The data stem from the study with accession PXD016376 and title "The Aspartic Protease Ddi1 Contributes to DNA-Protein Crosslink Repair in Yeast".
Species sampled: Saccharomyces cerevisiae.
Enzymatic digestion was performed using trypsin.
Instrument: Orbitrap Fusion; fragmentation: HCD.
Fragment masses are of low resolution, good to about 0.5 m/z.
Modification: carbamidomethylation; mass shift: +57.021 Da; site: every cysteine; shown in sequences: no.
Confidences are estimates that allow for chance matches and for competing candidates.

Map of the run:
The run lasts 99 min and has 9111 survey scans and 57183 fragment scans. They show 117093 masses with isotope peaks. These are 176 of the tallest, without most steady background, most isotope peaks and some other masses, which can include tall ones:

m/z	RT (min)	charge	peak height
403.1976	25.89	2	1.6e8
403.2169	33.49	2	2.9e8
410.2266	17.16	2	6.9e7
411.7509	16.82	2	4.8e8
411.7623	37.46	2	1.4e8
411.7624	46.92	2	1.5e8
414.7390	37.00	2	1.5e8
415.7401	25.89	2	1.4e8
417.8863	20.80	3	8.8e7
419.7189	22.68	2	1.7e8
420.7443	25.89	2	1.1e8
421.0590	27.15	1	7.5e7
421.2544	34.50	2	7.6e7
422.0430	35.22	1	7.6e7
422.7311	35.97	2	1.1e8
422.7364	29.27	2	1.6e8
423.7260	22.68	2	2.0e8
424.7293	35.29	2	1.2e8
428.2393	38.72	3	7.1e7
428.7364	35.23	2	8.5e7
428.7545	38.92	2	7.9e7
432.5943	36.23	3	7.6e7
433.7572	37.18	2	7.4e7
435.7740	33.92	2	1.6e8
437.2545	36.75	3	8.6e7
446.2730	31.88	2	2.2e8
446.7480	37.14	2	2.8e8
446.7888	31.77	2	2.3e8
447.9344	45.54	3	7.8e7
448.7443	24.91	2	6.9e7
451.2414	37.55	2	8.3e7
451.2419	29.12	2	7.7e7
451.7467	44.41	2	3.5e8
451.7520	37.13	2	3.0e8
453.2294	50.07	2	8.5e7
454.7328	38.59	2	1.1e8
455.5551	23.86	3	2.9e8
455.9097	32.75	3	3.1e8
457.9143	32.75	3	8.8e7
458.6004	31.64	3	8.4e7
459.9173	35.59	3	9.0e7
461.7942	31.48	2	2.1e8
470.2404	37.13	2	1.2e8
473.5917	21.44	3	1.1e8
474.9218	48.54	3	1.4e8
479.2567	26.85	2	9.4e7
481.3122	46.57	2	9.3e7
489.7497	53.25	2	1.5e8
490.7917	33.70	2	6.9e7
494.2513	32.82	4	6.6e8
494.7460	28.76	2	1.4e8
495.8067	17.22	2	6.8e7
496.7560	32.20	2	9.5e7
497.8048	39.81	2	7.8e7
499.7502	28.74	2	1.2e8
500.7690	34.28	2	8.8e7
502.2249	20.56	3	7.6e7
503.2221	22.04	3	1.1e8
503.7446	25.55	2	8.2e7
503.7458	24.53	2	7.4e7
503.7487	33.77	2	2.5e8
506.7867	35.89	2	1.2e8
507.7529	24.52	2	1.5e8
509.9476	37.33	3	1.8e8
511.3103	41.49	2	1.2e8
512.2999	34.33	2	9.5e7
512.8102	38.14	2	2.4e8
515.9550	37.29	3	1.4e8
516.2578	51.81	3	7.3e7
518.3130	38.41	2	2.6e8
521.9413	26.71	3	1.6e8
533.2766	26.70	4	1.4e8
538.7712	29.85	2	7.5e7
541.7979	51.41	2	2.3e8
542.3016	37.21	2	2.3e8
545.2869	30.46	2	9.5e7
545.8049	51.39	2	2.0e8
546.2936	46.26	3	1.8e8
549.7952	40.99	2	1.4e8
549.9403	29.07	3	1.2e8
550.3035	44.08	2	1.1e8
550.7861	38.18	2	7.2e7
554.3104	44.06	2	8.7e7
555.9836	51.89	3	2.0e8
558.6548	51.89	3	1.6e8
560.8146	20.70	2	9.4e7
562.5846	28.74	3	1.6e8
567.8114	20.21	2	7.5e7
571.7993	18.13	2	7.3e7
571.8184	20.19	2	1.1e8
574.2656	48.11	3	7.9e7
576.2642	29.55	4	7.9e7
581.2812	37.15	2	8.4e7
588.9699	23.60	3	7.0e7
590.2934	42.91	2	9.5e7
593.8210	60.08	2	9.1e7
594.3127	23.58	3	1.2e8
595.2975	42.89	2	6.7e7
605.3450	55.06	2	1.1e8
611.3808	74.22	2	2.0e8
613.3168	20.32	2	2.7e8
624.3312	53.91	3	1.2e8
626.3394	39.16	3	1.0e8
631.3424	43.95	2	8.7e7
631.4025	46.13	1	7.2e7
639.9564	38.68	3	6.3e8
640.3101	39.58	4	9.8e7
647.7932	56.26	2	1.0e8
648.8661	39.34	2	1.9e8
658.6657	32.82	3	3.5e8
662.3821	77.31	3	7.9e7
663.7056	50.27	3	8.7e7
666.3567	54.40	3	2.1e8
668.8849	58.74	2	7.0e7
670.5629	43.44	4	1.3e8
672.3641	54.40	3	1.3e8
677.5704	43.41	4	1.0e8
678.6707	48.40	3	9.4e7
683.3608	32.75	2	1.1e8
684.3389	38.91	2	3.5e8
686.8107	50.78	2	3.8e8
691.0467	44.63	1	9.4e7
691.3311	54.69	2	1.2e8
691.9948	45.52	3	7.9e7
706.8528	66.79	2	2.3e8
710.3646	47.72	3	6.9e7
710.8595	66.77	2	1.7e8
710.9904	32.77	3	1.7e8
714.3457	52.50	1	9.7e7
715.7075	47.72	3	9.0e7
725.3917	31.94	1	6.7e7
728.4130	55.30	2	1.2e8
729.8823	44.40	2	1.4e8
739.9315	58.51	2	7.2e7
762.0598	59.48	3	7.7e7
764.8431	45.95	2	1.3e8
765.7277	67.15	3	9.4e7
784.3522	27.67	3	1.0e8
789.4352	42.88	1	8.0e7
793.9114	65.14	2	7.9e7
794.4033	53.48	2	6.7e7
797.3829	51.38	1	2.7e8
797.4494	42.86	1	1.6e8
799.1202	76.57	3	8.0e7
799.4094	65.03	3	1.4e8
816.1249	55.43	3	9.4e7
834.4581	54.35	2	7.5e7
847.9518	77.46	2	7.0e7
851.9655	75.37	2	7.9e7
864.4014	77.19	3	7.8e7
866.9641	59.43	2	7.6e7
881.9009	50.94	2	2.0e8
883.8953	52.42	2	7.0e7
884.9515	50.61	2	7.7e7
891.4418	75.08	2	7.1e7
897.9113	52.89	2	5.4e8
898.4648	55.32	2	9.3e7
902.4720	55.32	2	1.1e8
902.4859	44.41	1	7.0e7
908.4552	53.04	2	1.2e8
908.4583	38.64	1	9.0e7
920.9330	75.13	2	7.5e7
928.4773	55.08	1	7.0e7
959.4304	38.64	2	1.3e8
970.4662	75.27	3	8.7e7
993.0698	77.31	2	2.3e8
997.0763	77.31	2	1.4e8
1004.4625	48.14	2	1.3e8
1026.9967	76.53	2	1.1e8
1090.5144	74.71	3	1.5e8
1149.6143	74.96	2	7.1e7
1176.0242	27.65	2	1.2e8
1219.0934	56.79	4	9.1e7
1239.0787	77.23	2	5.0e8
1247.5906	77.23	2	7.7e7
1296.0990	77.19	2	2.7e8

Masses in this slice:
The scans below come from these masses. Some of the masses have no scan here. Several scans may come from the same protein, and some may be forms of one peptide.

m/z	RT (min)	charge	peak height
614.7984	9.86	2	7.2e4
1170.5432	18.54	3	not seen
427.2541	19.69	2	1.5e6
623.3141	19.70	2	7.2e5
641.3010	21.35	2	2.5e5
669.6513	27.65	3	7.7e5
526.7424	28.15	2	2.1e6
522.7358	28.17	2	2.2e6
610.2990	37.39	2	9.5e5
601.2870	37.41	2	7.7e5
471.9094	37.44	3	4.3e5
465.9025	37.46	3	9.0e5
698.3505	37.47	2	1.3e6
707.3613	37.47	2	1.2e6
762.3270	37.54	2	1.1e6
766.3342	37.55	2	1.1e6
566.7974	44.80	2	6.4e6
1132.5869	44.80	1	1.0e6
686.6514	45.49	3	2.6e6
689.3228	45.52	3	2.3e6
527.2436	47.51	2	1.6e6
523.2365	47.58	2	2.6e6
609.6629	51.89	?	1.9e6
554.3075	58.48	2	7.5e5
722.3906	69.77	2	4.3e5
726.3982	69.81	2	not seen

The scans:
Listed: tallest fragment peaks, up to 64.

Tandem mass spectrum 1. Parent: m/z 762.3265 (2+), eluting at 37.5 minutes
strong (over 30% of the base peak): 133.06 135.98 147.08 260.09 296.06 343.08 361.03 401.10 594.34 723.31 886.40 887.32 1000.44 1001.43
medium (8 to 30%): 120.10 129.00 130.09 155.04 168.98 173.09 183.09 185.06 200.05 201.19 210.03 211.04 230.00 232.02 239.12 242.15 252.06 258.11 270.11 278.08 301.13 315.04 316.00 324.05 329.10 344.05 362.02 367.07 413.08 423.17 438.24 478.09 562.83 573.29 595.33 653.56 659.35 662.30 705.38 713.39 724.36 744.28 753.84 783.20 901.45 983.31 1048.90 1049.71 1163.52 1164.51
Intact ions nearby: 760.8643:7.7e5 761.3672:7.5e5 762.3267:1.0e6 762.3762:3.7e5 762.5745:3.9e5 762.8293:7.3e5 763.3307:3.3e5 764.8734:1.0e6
Peak labels: y1-H2O at 129.00 | y1-NH3 at 130.09 | imm. Y at 135.98 | y1 at 147.08 | a2 at 173.09 | b2-H2O at 183.09 | b2 at 201.19 | y2-H2O at 242.15 | y2 at 260.09 | b3-H2O at 343.08 | b3 at 361.03 | y3 at 423.17 | y5 at 594.34 | y5 isotope at 595.33 | y10++ at 662.30 | y6 at 723.31 | y6 isotope at 724.36 | b6-H2O at 783.20 | y7 at 886.40 | y7 isotope at 887.32 | y8 at 1000.44 | y8 isotope at 1001.43 | y9 at 1163.52 | y9 isotope at 1164.51
Sequences that fit:
1) EACYNYEGNYIK - 0.99
From: Phosphatase PSR1 (PSR1, Q07800) (or a close relative)

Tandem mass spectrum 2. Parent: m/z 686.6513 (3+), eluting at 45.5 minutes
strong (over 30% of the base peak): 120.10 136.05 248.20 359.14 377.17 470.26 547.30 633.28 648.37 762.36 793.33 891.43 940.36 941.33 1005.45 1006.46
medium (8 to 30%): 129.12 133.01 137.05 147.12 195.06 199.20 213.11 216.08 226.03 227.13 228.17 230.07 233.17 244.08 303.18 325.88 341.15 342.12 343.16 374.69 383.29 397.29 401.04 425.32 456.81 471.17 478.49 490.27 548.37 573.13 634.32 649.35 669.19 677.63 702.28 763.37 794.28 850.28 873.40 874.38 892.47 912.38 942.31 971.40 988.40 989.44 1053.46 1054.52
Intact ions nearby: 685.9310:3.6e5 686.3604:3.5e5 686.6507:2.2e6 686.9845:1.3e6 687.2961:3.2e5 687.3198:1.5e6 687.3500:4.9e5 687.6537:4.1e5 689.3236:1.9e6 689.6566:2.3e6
Peak labels: imm. F at 120.10 | y1-H2O at 129.12 | imm. Y at 136.05 | y1 at 147.12 | b2 at 195.06 | y2 at 248.20 | b3 at 342.12 | y3-H2O at 359.14 | y3 at 377.17 | b6++ at 397.29 | b4 at 470.26 | y4 at 490.27 | y5 at 547.30 | y5 isotope at 548.37 | b5 or y11++ at 633.28 | y6 at 648.37 | y6 isotope at 649.35 | y7 at 762.36 | y7 isotope at 763.37 | b6 at 793.33 | b6 isotope at 794.28 | y8-H2O at 873.40 | y8 at 891.43 | y8 isotope at 892.47 | a7 at 912.38 | b7 at 940.36 | b7 isotope at 941.33 | y9-NH3 at 988.40 | y9-NH3 isotope at 989.44 | y9 at 1005.45 | y9 isotope at 1006.46 | b8 at 1053.46 | b8 isotope at 1054.52
Sequences that fit:
1) GHFQYCFLNENTGIETK - 0.99
From: Endosomal protein P24B (EMP24, P32803)

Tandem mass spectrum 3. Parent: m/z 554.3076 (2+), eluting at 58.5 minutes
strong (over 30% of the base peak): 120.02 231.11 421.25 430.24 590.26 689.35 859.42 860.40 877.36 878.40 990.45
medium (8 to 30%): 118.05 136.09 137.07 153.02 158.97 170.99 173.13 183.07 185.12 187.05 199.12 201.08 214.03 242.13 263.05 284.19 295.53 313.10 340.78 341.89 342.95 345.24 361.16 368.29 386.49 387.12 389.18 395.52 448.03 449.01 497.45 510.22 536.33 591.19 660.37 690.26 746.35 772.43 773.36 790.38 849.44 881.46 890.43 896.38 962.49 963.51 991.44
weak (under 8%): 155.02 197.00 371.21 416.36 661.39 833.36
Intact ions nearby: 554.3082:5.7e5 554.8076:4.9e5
Peak labels: y1 at 118.05 | imm. F at 120.02 | y2 at 231.11 | b4 at 590.26 | b4 isotope at 591.19 | b5 at 689.35 | b6-H2O at 772.43 | b6 at 790.38 | a7 at 849.44 | b7-H2O at 859.42 | b7-H2O isotope at 860.40 | b7 at 877.36 | b7 isotope at 878.40 | a8 at 962.49 | b8 at 990.45 | b8 isotope at 991.44
Sequences that fit:
1) R[+10.0083]FFEVTSLV - 0.99
From: Endosomal protein P24B (EMP24, P32803)

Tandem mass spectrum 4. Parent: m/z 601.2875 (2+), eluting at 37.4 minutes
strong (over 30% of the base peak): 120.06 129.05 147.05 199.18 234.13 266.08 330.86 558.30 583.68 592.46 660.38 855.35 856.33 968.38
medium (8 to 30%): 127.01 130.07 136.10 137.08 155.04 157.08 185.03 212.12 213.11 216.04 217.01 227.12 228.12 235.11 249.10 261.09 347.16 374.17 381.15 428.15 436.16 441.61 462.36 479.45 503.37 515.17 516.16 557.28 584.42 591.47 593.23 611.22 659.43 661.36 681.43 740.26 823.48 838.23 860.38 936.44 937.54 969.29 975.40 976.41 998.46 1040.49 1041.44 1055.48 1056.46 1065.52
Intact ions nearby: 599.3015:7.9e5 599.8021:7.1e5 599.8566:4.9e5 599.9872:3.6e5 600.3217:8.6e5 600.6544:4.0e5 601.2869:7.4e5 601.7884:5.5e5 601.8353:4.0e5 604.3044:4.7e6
Peak labels: imm. F at 120.06 | a1 at 129.05 | y1 at 147.05 | y2 at 234.13 | y3 at 347.16 | a3 at 436.16 | y4 at 462.36 | precursor-H2O++ at 592.46 | b4 at 611.22 | b5 at 740.26 | b6-NH3 at 838.23 | b6 at 855.35 | b6 isotope at 856.33 | b7 at 968.38 | b7 isotope at 969.29 | b8 at 1055.48 | b8 isotope at 1056.46
Sequences that fit:
1) RCFFEDLSK - 0.99
From: Endosomal protein P24B (EMP24, P32803)

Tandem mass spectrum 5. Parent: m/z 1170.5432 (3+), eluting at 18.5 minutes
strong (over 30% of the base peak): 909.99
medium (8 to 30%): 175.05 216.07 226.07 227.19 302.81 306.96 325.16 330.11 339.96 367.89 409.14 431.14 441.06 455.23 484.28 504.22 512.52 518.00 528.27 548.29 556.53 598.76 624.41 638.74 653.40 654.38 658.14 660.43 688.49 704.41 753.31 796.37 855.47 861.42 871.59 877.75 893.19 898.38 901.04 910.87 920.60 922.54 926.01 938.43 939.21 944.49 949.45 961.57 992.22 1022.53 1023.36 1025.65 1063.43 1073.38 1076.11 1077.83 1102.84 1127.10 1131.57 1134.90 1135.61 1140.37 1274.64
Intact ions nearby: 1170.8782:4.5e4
Peak labels: y1 at 175.05 | y3 at 431.14 | y7 or y15++ at 861.42 | y16++ at 909.99 | y18++ at 1022.53 | y20++ at 1134.90
Sequences that fit:
1) QQQQQQQQSQPQPQPQSQSQSQSQSQSQQR as its M+1 isotope - 0.80
2) other - 0.20
From: Phosphatase PSR1 (PSR1, Q07800), if the peptide is right

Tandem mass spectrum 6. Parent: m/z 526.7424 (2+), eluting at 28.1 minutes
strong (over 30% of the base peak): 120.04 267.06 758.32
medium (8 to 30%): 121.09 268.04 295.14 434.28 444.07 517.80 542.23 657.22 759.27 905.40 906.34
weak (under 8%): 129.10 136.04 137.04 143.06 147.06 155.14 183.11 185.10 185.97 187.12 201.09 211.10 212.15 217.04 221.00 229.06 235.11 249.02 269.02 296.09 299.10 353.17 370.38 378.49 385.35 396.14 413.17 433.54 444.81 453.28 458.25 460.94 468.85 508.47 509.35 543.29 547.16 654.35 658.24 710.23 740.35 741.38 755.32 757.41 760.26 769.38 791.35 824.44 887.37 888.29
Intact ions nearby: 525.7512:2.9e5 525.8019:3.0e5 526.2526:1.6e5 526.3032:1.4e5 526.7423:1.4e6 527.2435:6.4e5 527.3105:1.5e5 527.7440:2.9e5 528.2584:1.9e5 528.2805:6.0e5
Peak labels: y1 at 155.14 | y2 at 212.15 | a2 at 267.06 | b2 at 295.14 | y3 at 299.10 | y4 at 413.17 | y8-H2O++ at 444.07 | precursor-H2O++ at 517.80 | y5 at 542.23 | y5 isotope at 543.29 | y6 at 657.22 | y6 isotope at 658.24 | y7-H2O at 740.35 | y7 at 758.32 | y7 isotope at 759.27 | y8-H2O at 887.37 | y8 at 905.40 | y8 isotope at 906.34
Sequences that fit:
1) FFTDENSGK[+8.0142] - 0.99
From: PMA1 stabilization in the Golgi protein 1 (PSG1, P36081)

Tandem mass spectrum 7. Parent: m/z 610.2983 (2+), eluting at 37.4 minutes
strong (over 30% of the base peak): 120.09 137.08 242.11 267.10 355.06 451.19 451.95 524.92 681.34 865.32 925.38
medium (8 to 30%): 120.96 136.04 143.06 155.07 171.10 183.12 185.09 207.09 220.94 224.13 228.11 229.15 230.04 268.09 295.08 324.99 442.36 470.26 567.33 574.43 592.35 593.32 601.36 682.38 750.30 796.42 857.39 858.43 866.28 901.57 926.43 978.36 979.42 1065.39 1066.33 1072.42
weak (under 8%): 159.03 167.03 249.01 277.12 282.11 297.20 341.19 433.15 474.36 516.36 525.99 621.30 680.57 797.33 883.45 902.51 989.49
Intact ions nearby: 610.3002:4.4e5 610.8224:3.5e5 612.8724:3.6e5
Peak labels: imm. F at 120.09 | y1-H2O at 137.08 | y1 at 155.07 | y2-H2O at 224.13 | y2 at 242.11 | y3 at 355.06 | b6++ at 433.15 | y4 at 470.26 | b3 at 474.36 | precursor-H2O++ at 601.36 | b4 at 621.30 | b5 at 750.30 | b6 at 865.32 | b6 isotope at 866.28 | b7 at 978.36 | b7 isotope at 979.42 | b8 at 1065.39 | b8 isotope at 1066.33
Sequences that fit:
1) R[+10.0083]CFFEDLSK[+8.0142] - 0.99
From: Endosomal protein P24B (EMP24, P32803)

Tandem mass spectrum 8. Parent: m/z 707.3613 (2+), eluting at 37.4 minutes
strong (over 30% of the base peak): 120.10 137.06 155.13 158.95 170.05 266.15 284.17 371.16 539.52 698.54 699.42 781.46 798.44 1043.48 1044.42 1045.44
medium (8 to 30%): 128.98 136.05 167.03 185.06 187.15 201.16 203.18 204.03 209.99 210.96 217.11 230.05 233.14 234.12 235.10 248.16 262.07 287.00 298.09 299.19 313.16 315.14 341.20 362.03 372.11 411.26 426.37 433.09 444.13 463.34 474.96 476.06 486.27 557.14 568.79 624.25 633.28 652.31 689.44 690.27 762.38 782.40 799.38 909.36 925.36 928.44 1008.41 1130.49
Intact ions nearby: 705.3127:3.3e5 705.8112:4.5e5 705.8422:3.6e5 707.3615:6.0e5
Peak labels: imm. F at 120.10 | y1-H2O at 137.06 | y1 at 155.13 | y2-H2O at 266.15 | y2 at 284.17 | y3 at 371.16 | y3 isotope at 372.11 | b3 at 411.26 | y4 at 486.27 | y5 at 633.28 | b5 at 652.31 | precursor-H2O++ at 698.54 | y6 at 762.38 | b6 at 781.46 | b6 isotope at 782.40 | b7 at 928.44 | b8 at 1043.48 | b9 at 1130.49
Sequences that fit:
1) R[+10.0083]IMQLEFDSEK[+8.0142] - 0.99
From: Transcription factor SPN1 (SPN1, Q06505)

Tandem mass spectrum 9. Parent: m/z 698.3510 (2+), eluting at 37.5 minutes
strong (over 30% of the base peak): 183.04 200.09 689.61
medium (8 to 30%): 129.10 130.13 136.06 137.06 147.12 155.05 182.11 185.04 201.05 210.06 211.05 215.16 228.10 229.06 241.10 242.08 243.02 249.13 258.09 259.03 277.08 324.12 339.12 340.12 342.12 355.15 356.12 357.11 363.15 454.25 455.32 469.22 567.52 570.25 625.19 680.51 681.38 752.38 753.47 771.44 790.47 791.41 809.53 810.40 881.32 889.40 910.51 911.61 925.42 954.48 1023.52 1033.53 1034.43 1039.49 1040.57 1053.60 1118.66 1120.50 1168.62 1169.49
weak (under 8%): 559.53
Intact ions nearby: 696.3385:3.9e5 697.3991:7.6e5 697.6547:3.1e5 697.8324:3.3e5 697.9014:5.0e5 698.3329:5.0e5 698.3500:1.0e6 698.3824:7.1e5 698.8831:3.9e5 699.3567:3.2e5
Peak labels: a1 or y1-H2O at 129.10 | y1-NH3 at 130.13 | y1 at 147.12 | a2 at 242.08 | y2-H2O at 258.09 | y3 at 363.15 | y5 at 625.19 | precursor-H2O++ at 689.61 | b6 at 771.44 | b8 at 1033.53 | b8 isotope at 1034.43 | b9 at 1120.50
Sequences that fit:
1) RIMQLEFDSEK - 0.90
From: Transcription factor SPN1 (SPN1, Q06505)

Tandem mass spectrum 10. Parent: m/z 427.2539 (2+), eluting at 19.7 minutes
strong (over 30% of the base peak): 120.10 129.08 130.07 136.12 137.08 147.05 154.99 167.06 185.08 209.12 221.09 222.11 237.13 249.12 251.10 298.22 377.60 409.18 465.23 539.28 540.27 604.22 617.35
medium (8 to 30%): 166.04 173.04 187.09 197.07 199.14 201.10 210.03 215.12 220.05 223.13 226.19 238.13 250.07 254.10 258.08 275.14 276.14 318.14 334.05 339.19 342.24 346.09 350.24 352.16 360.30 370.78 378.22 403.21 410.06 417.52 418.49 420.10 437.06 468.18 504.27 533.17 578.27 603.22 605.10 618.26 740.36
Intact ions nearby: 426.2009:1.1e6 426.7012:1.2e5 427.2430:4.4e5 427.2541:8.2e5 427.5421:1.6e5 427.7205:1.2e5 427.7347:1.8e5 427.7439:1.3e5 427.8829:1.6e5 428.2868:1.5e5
Peak labels: imm. Y at 136.12 | y1-H2O at 137.08 | y1 at 154.99 | a2 at 209.12 | b2 at 237.13 | y2 at 254.10 | b3 at 350.24 | y6++ at 377.60 | precursor-H2O++ at 418.49 | b4 at 437.06 | y4 at 504.27 | y5 at 617.35 | y5 isotope at 618.26
Sequences that fit:
1) VHLSYVK[+8.0142] - 0.99
From: PMA1 stabilization in the Golgi protein 1 (PSG1, P36081)

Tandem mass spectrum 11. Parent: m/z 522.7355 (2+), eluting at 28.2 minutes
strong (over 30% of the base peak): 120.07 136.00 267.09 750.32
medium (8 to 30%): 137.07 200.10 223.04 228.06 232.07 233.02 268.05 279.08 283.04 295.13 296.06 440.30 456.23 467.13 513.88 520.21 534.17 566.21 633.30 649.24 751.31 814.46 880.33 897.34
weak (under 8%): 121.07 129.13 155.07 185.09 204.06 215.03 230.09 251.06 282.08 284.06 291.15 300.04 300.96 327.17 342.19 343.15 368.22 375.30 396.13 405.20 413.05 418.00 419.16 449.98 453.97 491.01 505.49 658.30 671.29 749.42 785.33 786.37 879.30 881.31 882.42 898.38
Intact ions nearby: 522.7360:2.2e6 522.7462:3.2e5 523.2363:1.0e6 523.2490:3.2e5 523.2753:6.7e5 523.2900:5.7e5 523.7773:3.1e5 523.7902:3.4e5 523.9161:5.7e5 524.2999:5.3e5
Against scan 6, the neutral mass is about 8.01 Da lighter. The peaks in common include scan 6's b2. Shifted by that mass: scan 6's y2 to 204.06, y3 to 291.15, y4 to 405.20, y5 to 534.17, y6 to 649.24.
Peak labels: y1-H2O at 129.13 | y2 at 204.06 | a2 at 267.09 | y3 at 291.15 | b2 at 295.13 | a3 at 368.22 | b3 at 396.13 | y4 at 405.20 | y8-H2O++ at 440.30 | precursor-H2O++ at 513.88 | y5 at 534.17 | y6 at 649.24 | y7 at 750.32 | y7 isotope at 751.31 | y8-H2O at 879.30 | b8-H2O or y8-NH3 at 880.33 | y8 at 897.34
Sequences that fit:
1) FFTDENSGK - 0.99
From: PMA1 stabilization in the Golgi protein 1 (PSG1, P36081)

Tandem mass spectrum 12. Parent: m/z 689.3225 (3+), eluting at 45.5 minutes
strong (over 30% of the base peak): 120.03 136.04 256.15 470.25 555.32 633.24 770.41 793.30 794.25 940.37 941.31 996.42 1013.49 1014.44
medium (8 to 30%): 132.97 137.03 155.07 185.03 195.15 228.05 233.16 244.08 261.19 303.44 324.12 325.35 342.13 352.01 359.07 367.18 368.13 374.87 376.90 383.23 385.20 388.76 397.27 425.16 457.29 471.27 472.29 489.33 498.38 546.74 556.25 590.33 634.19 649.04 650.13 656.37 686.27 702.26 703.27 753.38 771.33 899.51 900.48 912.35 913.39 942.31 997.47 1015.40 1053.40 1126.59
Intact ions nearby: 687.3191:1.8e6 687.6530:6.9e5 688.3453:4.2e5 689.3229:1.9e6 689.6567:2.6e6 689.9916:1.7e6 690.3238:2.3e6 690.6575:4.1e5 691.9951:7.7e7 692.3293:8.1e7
Against scan 2, this peptide measures about 8.01 Da heavier. Shared peaks include scan 2's b2, b3, b4, b6, b6++, b7 and b8. Shifted by that mass: that scan's y1 to 155.07, y2 to 256.15, y3 to 385.20, y4 to 498.38, y5 to 555.32.
Peak labels: imm. F at 120.03 | imm. Y at 136.04 | y1 at 155.07 | b2 at 195.15 | y2 at 256.15 | b3-H2O at 324.12 | b3 at 342.13 | y3-H2O at 367.18 | y3 at 385.20 | b6++ at 397.27 | b4 at 470.25 | y4 at 498.38 | y5 at 555.32 | y5 isotope at 556.25 | b5 at 633.24 | b5 isotope at 634.19 | b10++ at 649.04 | y6 at 656.37 | y7-NH3 at 753.38 | y7 at 770.41 | y7 isotope at 771.33 | b6 at 793.30 | y8 at 899.51 | y8 isotope at 900.48 | a7 at 912.35 | b7 at 940.37 | b7 isotope at 941.31 | y9 at 1013.49 | y9 isotope at 1014.44 | b8 at 1053.40 | y10 at 1126.59
Sequences that fit:
1) GHFQYCFLNENTGIETK[+8.0142] - 0.99
From: Endosomal protein P24B (EMP24, P32803)

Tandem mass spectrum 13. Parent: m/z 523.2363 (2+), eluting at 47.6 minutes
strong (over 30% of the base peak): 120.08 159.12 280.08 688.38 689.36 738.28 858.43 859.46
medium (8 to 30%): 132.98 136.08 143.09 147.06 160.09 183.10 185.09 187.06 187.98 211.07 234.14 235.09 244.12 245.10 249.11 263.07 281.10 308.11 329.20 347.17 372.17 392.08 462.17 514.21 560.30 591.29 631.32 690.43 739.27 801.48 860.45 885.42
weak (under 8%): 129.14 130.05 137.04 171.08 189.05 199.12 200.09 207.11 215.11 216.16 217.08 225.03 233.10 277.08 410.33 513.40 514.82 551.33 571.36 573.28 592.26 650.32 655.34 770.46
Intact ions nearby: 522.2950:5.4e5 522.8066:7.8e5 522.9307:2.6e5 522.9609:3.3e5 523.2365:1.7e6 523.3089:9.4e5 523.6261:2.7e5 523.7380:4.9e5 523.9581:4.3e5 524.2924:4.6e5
Relative to scan 4, the neutral mass is about 156.10 Da lighter. Recurring here: scan 4's y1, y2, y3 and y4.
Peak labels: imm. F at 120.08 | y1-H2O at 129.14 | a1 at 132.98 | y1 at 147.06 | y2-NH3 at 217.08 | y2 at 234.14 | a2 at 280.08 | b2 at 308.11 | y3-H2O at 329.20 | y3 at 347.17 | y4 at 462.17 | precursor-H2O++ at 514.21 | y5-H2O at 573.28 | y5 at 591.29 | y5 isotope at 592.26 | y6 at 738.28 | y6 isotope at 739.27 | y7 at 885.42
Sequences that fit:
1) CFFEDLSK - 0.99
From: Endosomal protein P24B (EMP24, P32803)

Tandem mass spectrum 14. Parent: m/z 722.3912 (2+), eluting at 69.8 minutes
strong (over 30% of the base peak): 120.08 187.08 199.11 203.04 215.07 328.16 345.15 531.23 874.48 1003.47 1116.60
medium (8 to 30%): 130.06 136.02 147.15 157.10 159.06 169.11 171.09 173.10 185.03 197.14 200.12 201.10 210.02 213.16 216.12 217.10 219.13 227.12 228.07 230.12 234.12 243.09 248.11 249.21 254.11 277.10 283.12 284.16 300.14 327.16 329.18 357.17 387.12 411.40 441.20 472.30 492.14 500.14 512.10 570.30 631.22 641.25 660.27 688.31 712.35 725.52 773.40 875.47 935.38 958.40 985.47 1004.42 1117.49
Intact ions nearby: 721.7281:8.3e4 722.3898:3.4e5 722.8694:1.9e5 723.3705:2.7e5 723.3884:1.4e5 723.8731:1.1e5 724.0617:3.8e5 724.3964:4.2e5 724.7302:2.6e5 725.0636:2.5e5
Peak labels: y1-NH3 at 130.06 | y1 at 147.15 | imm. W at 159.06 | a2 at 187.08 | b2-H2O at 197.14 | b2 at 215.07 | y2-H2O at 230.12 | y2 at 248.11 | a3 at 300.14 | y3-H2O at 327.16 | b3 at 328.16 | y3 at 345.15 | b4 at 441.20 | y4 at 531.23 | b5 at 570.30 | y5 at 660.27 | y6 at 773.40 | y7 at 874.48 | y7 isotope at 875.47 | y8-H2O at 985.47 | y8 at 1003.47 | y8 isotope at 1004.42 | y9 at 1116.60 | y9 isotope at 1117.49
Sequences that fit:
1) DVLLETLEWPTK - 0.99
From: Peroxisomal ATPase PEX1 (PEX1, P24004)

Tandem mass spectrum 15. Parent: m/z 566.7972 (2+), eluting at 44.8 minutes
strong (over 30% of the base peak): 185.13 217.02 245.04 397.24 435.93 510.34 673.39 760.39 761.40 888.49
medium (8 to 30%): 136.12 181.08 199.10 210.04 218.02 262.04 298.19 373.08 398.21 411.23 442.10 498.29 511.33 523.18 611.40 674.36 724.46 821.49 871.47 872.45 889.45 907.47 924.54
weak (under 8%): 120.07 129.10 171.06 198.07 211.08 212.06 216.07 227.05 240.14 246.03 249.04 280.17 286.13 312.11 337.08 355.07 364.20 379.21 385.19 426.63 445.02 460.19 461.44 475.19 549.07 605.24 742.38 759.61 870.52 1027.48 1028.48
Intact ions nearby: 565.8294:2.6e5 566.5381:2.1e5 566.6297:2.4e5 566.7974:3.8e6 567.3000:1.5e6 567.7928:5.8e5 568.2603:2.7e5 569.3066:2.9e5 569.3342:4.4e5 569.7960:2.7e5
Peak labels: imm. Y at 136.12 | y1 at 185.13 | a2 at 217.02 | b2-H2O at 227.05 | b2 at 245.04 | y2-H2O at 280.17 | y2 at 298.19 | b3-H2O at 355.07 | b3 at 373.08 | y3-H2O at 379.21 | y3 at 397.24 | y3 isotope at 398.21 | b4-H2O at 442.10 | b4 at 460.19 | y4 at 510.34 | y4 isotope at 511.33 | b5-H2O at 605.24 | y5 at 673.39 | y5 isotope at 674.36 | y6-H2O at 742.38 | y6 at 760.39 | y6 isotope at 761.40 | y7-H2O at 870.52 | y7-NH3 at 871.47 | y7-NH3 isotope at 872.45 | y7 at 888.49 | y7 isotope at 889.45
Sequences that fit:
1) DEQSYIVIR[+10.0083] - 0.99
From: Endosomal protein P24B (EMP24, P32803)

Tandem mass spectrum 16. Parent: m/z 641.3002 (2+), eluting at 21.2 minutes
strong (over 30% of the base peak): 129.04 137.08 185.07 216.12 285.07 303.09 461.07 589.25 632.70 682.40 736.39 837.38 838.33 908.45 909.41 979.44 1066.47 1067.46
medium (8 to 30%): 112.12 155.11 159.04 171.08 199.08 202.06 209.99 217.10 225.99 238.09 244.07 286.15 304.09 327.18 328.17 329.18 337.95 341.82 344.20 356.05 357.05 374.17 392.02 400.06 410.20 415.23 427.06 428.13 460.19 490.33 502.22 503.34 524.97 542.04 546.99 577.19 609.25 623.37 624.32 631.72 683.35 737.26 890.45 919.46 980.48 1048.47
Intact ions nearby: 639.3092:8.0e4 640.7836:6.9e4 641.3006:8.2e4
Peak labels: y1 at 185.07 | b2-NH3 at 199.08 | b2 at 216.12 | b3-H2O at 285.07 | b3 at 303.09 | b4-H2O at 356.05 | b4 at 374.17 | y3 at 415.23 | y9++ at 490.33 | y4 at 502.22 | y5 at 589.25 | precursor-H2O++ at 632.70 | y6 at 736.39 | y6 isotope at 737.26 | y7 at 837.38 | y7 isotope at 838.33 | y8 at 908.45 | y8 isotope at 909.41 | y9 at 979.44 | y9 isotope at 980.48 | y10-H2O at 1048.47 | y10 at 1066.47 | y10 isotope at 1067.46
Sequences that fit:
1) TNSAATFSSTER[+10.0083] - 0.99
From: Phosphatase PSR1 (PSR1, Q07800)

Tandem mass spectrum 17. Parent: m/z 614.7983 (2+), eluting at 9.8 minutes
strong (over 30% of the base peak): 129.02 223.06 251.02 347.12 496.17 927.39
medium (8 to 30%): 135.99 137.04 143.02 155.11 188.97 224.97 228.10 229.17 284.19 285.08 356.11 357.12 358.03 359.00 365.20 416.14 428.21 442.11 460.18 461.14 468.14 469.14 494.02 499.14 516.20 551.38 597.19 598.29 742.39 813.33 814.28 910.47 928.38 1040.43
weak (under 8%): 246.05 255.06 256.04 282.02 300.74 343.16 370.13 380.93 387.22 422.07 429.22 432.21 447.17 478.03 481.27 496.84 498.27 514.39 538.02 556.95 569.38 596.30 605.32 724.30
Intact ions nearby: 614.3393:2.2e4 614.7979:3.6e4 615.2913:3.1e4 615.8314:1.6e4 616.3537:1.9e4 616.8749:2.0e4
Peak labels: y1 at 155.11 | b2 at 188.97 | y2 at 256.04 | b3-H2O at 284.19 | y3 at 370.13 | b4 at 416.14 | b5-H2O at 469.14 | y4-H2O at 481.27 | y4 at 499.14 | y5-NH3 at 596.30 | y6-H2O at 724.30 | y6 at 742.39 | y7 at 813.33 | y7 isotope at 814.28 | y8 at 927.39 | y8 isotope at 928.38 | y9 at 1040.43
Sequences that fit:
1) STINAENENTK[+8.0142] - 0.99
From: Transcription factor SPN1 (SPN1, Q06505)

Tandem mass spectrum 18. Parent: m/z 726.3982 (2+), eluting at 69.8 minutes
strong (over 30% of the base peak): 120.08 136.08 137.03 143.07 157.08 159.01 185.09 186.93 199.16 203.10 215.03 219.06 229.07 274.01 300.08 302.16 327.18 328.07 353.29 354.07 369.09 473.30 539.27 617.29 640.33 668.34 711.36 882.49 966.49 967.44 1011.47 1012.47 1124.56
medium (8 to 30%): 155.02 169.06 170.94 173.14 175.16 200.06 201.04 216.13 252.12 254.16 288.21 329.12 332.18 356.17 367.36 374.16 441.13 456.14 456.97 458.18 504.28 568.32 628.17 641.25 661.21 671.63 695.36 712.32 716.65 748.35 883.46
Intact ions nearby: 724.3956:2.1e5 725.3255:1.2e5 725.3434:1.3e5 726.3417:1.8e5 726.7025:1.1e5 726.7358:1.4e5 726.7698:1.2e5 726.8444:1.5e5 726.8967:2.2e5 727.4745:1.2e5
Against scan 14, the neutral mass is about 8.01 Da heavier. The peaks in common include that scan's b2, b3 and b4. Moved by the same mass: that scan's y1 to 155.02, y3 to 353.29, y4 to 539.27, y5 to 668.34, y7 to 882.49.
Peak labels: y1 at 155.02 | imm. W at 159.01 | a2 at 186.93 | b2 at 215.03 | a3 at 300.08 | b3 at 328.07 | y3 at 353.29 | b4 at 441.13 | y4 at 539.27 | y5 at 668.34 | y7 at 882.49 | y7 isotope at 883.46 | y8 at 1011.47 | y8 isotope at 1012.47 | y9 at 1124.56
Sequences that fit:
1) DVLLETLEWPTK[+8.0142] - 0.99
From: Peroxisomal ATPase PEX1 (PEX1, P24004)

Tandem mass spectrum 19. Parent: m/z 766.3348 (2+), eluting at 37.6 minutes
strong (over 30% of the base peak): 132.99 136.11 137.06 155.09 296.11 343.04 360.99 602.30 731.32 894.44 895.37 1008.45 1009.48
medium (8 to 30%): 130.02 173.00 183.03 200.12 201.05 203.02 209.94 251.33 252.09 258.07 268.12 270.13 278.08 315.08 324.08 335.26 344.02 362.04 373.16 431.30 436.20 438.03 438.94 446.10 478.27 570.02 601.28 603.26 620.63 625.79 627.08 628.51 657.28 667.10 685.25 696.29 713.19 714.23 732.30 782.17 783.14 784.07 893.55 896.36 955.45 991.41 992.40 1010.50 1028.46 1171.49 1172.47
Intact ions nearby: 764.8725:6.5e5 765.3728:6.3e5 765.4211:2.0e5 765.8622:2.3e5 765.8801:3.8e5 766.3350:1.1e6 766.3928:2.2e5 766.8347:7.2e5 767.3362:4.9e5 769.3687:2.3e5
Against scan 1, the neutral mass is about 8.02 Da heavier. Shared peaks include scan 1's b2 and b3. Shifted by that mass: scan 1's y1 to 155.09, y2 to 268.12, y3 to 431.30, y5 to 602.30, y6 to 731.32.
Peak labels: imm. Y at 136.11 | y1 at 155.09 | a2 at 173.00 | b2-H2O at 183.03 | b2 at 201.05 | y2 at 268.12 | b3-H2O at 343.04 | b3 at 360.99 | y3 at 431.30 | y5 at 602.30 | y5 isotope at 603.26 | y6 at 731.32 | y6 isotope at 732.30 | y7 at 894.44 | y8-NH3 at 991.41 | y8-NH3 isotope at 992.40 | y8 at 1008.45 | y9 at 1171.49
Sequences that fit:
1) EACYNYEGNYIK[+8.0142] - 0.99
From: Phosphatase PSR1 (PSR1, Q07800) (or a close relative)

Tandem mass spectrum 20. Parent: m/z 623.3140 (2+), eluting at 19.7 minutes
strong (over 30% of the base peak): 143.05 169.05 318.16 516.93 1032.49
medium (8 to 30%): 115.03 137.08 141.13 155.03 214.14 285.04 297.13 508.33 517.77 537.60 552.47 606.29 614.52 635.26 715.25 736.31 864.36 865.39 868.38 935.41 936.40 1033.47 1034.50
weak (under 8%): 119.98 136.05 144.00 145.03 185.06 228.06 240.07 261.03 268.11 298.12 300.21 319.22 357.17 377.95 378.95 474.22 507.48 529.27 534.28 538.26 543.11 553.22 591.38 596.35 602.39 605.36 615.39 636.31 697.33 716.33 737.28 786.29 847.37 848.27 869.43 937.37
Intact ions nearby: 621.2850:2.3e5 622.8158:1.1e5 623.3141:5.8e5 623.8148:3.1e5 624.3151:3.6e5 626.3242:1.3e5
Peak labels: a2 at 115.03 | imm. Y at 136.05 | y1-H2O at 137.08 | b2 at 143.05 | y1 at 155.03 | b3 at 214.14 | y2-H2O at 300.21 | y2 at 318.16 | y9++ at 516.93 | y4 at 534.28 | y10++ at 552.47 | precursor-H2O++ at 614.52 | y5 at 635.26 | y5 isotope at 636.31 | y6 at 736.31 | y6 isotope at 737.28 | y7-NH3 at 847.37 | y7 at 864.36 | y7 isotope at 865.39 | y8 at 935.41 | y8 isotope at 936.40 | y9 at 1032.49
Sequences that fit:
1) AAAPAQTTTDYK[+8.0142] - 0.99
From: Transcription factor SPN1 (SPN1, Q06505)

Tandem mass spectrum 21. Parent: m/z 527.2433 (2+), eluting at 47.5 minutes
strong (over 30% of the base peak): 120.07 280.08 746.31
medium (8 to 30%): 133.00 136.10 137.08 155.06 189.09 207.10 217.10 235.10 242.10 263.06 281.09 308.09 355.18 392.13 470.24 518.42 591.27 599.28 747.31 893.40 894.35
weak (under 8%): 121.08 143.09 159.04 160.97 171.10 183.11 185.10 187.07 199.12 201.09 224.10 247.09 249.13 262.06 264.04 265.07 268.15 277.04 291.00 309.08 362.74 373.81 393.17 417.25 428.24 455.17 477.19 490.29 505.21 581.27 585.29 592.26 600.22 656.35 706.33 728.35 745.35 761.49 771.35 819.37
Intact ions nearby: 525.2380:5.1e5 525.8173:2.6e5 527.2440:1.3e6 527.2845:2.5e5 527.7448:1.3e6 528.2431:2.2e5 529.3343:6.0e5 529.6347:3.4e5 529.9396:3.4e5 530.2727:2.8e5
Compared with scan 13, this peptide measures about 8.01 Da heavier. The peaks in common include scan 13's b2. Moved by the same mass: scan 13's y1 to 155.06, y2 to 242.10, y3 to 355.18, y4 to 470.24, y5 to 599.28.
Peak labels: imm. F at 120.07 | a1 at 133.00 | y1-H2O at 137.08 | y1 at 155.06 | y2-H2O at 224.10 | y2 at 242.10 | a2 at 280.08 | b2 at 308.09 | y3 at 355.18 | b3 at 455.17 | y4 at 470.24 | precursor-H2O++ at 518.42 | y5-H2O at 581.27 | y5 at 599.28 | y5 isotope at 600.22 | y6-H2O at 728.35 | y6 at 746.31 | y6 isotope at 747.31 | y7 at 893.40 | y7 isotope at 894.35
Sequences that fit:
1) CFFEDLSK[+8.0142] - 0.99
From: Endosomal protein P24B (EMP24, P32803)

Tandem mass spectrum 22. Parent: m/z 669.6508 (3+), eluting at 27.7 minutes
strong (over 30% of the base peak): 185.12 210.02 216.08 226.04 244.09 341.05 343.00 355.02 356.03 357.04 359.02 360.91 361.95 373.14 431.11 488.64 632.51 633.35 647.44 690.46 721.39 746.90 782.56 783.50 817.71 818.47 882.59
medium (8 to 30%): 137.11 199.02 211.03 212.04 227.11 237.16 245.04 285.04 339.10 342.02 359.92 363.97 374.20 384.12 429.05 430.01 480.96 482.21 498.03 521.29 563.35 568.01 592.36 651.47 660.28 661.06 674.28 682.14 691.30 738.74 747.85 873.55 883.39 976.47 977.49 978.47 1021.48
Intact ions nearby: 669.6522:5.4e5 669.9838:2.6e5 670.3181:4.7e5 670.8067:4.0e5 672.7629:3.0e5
Peak labels: y1-H2O at 137.11 | a2 at 216.08 | b2-H2O or y3++ at 226.04 | b2 at 244.09 | b3 at 373.14 | y4 at 521.29 | y5 at 592.36 | y12++ at 690.46 | y6 at 721.39 | y13++ at 746.90 | y14++ at 782.56 | y15++ at 817.71 | y16-H2O++ at 873.55 | y16++ at 882.59 | y9 at 1021.48
Sequences that fit:
1) NEEAAIDENSNVEAAER[+10.0083]K[+8.0142] - 0.99
From: Transcription factor SPN1 (SPN1, Q06505)

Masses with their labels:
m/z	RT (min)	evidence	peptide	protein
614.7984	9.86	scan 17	STINAENENTK[+8.0142]	SPN1
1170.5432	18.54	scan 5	QQQQQQQQSQPQPQPQSQSQSQSQSQSQQR as its M+1 isotope (uncertain)	PSR1, if the peptide is right
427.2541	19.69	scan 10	VHLSYVK[+8.0142]	PSG1
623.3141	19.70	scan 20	AAAPAQTTTDYK[+8.0142]	SPN1
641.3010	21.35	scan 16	TNSAATFSSTER[+10.0083]	PSR1
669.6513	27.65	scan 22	NEEAAIDENSNVEAAER[+10.0083]K[+8.0142]	SPN1
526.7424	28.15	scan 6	FFTDENSGK[+8.0142]	PSG1
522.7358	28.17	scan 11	FFTDENSGK	PSG1
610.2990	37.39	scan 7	R[+10.0083]CFFEDLSK[+8.0142]	EMP24
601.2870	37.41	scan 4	RCFFEDLSK	EMP24
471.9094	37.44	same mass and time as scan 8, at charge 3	R[+10.0083]IMQLEFDSEK[+8.0142]	SPN1
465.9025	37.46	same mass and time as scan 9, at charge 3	RIMQLEFDSEK	SPN1
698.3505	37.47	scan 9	RIMQLEFDSEK	SPN1
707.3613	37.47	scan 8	R[+10.0083]IMQLEFDSEK[+8.0142]	SPN1
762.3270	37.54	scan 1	EACYNYEGNYIK	PSR1 (or a close relative)
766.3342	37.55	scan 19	EACYNYEGNYIK[+8.0142]	PSR1 (or a close relative)
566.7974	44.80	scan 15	DEQSYIVIR[+10.0083]	EMP24
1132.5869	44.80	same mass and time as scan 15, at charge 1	DEQSYIVIR[+10.0083]	EMP24
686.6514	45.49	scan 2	GHFQYCFLNENTGIETK	EMP24
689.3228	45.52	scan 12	GHFQYCFLNENTGIETK[+8.0142]	EMP24
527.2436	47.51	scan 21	CFFEDLSK[+8.0142]	EMP24
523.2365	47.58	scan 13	CFFEDLSK	EMP24
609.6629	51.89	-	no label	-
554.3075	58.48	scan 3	R[+10.0083]FFEVTSLV	EMP24
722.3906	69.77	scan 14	DVLLETLEWPTK	PEX1
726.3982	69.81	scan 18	DVLLETLEWPTK[+8.0142]	PEX1

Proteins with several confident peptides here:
- Scans 1, 16 and 19: 2 peptides of Phosphatase PSR1 (PSR1, Q07800). These scans cover residues 59-70 and 346-357 of its 427 residues. 1 of the peptides could also come from a close relative. Scan 5 may belong here too.
- Scans 2, 3, 4, 7, 12, 13, 15 and 21: 5 peptides of Endosomal protein P24B (EMP24, P32803). These scans cover residues 31-39, 94-110, 148-156 and 195-203 of its 203 residues.
- Scans 6, 10 and 11: 2 peptides of PMA1 stabilization in the Golgi protein 1 (PSG1, P36081). These scans cover residues 197-205 and 212-218 of its 392 residues.
- Scans 8, 9, 17, 20 and 22: 4 peptides of Transcription factor SPN1 (SPN1, Q06505). These scans cover residues 26-36, 63-80, 304-314 and 358-369 of its 410 residues.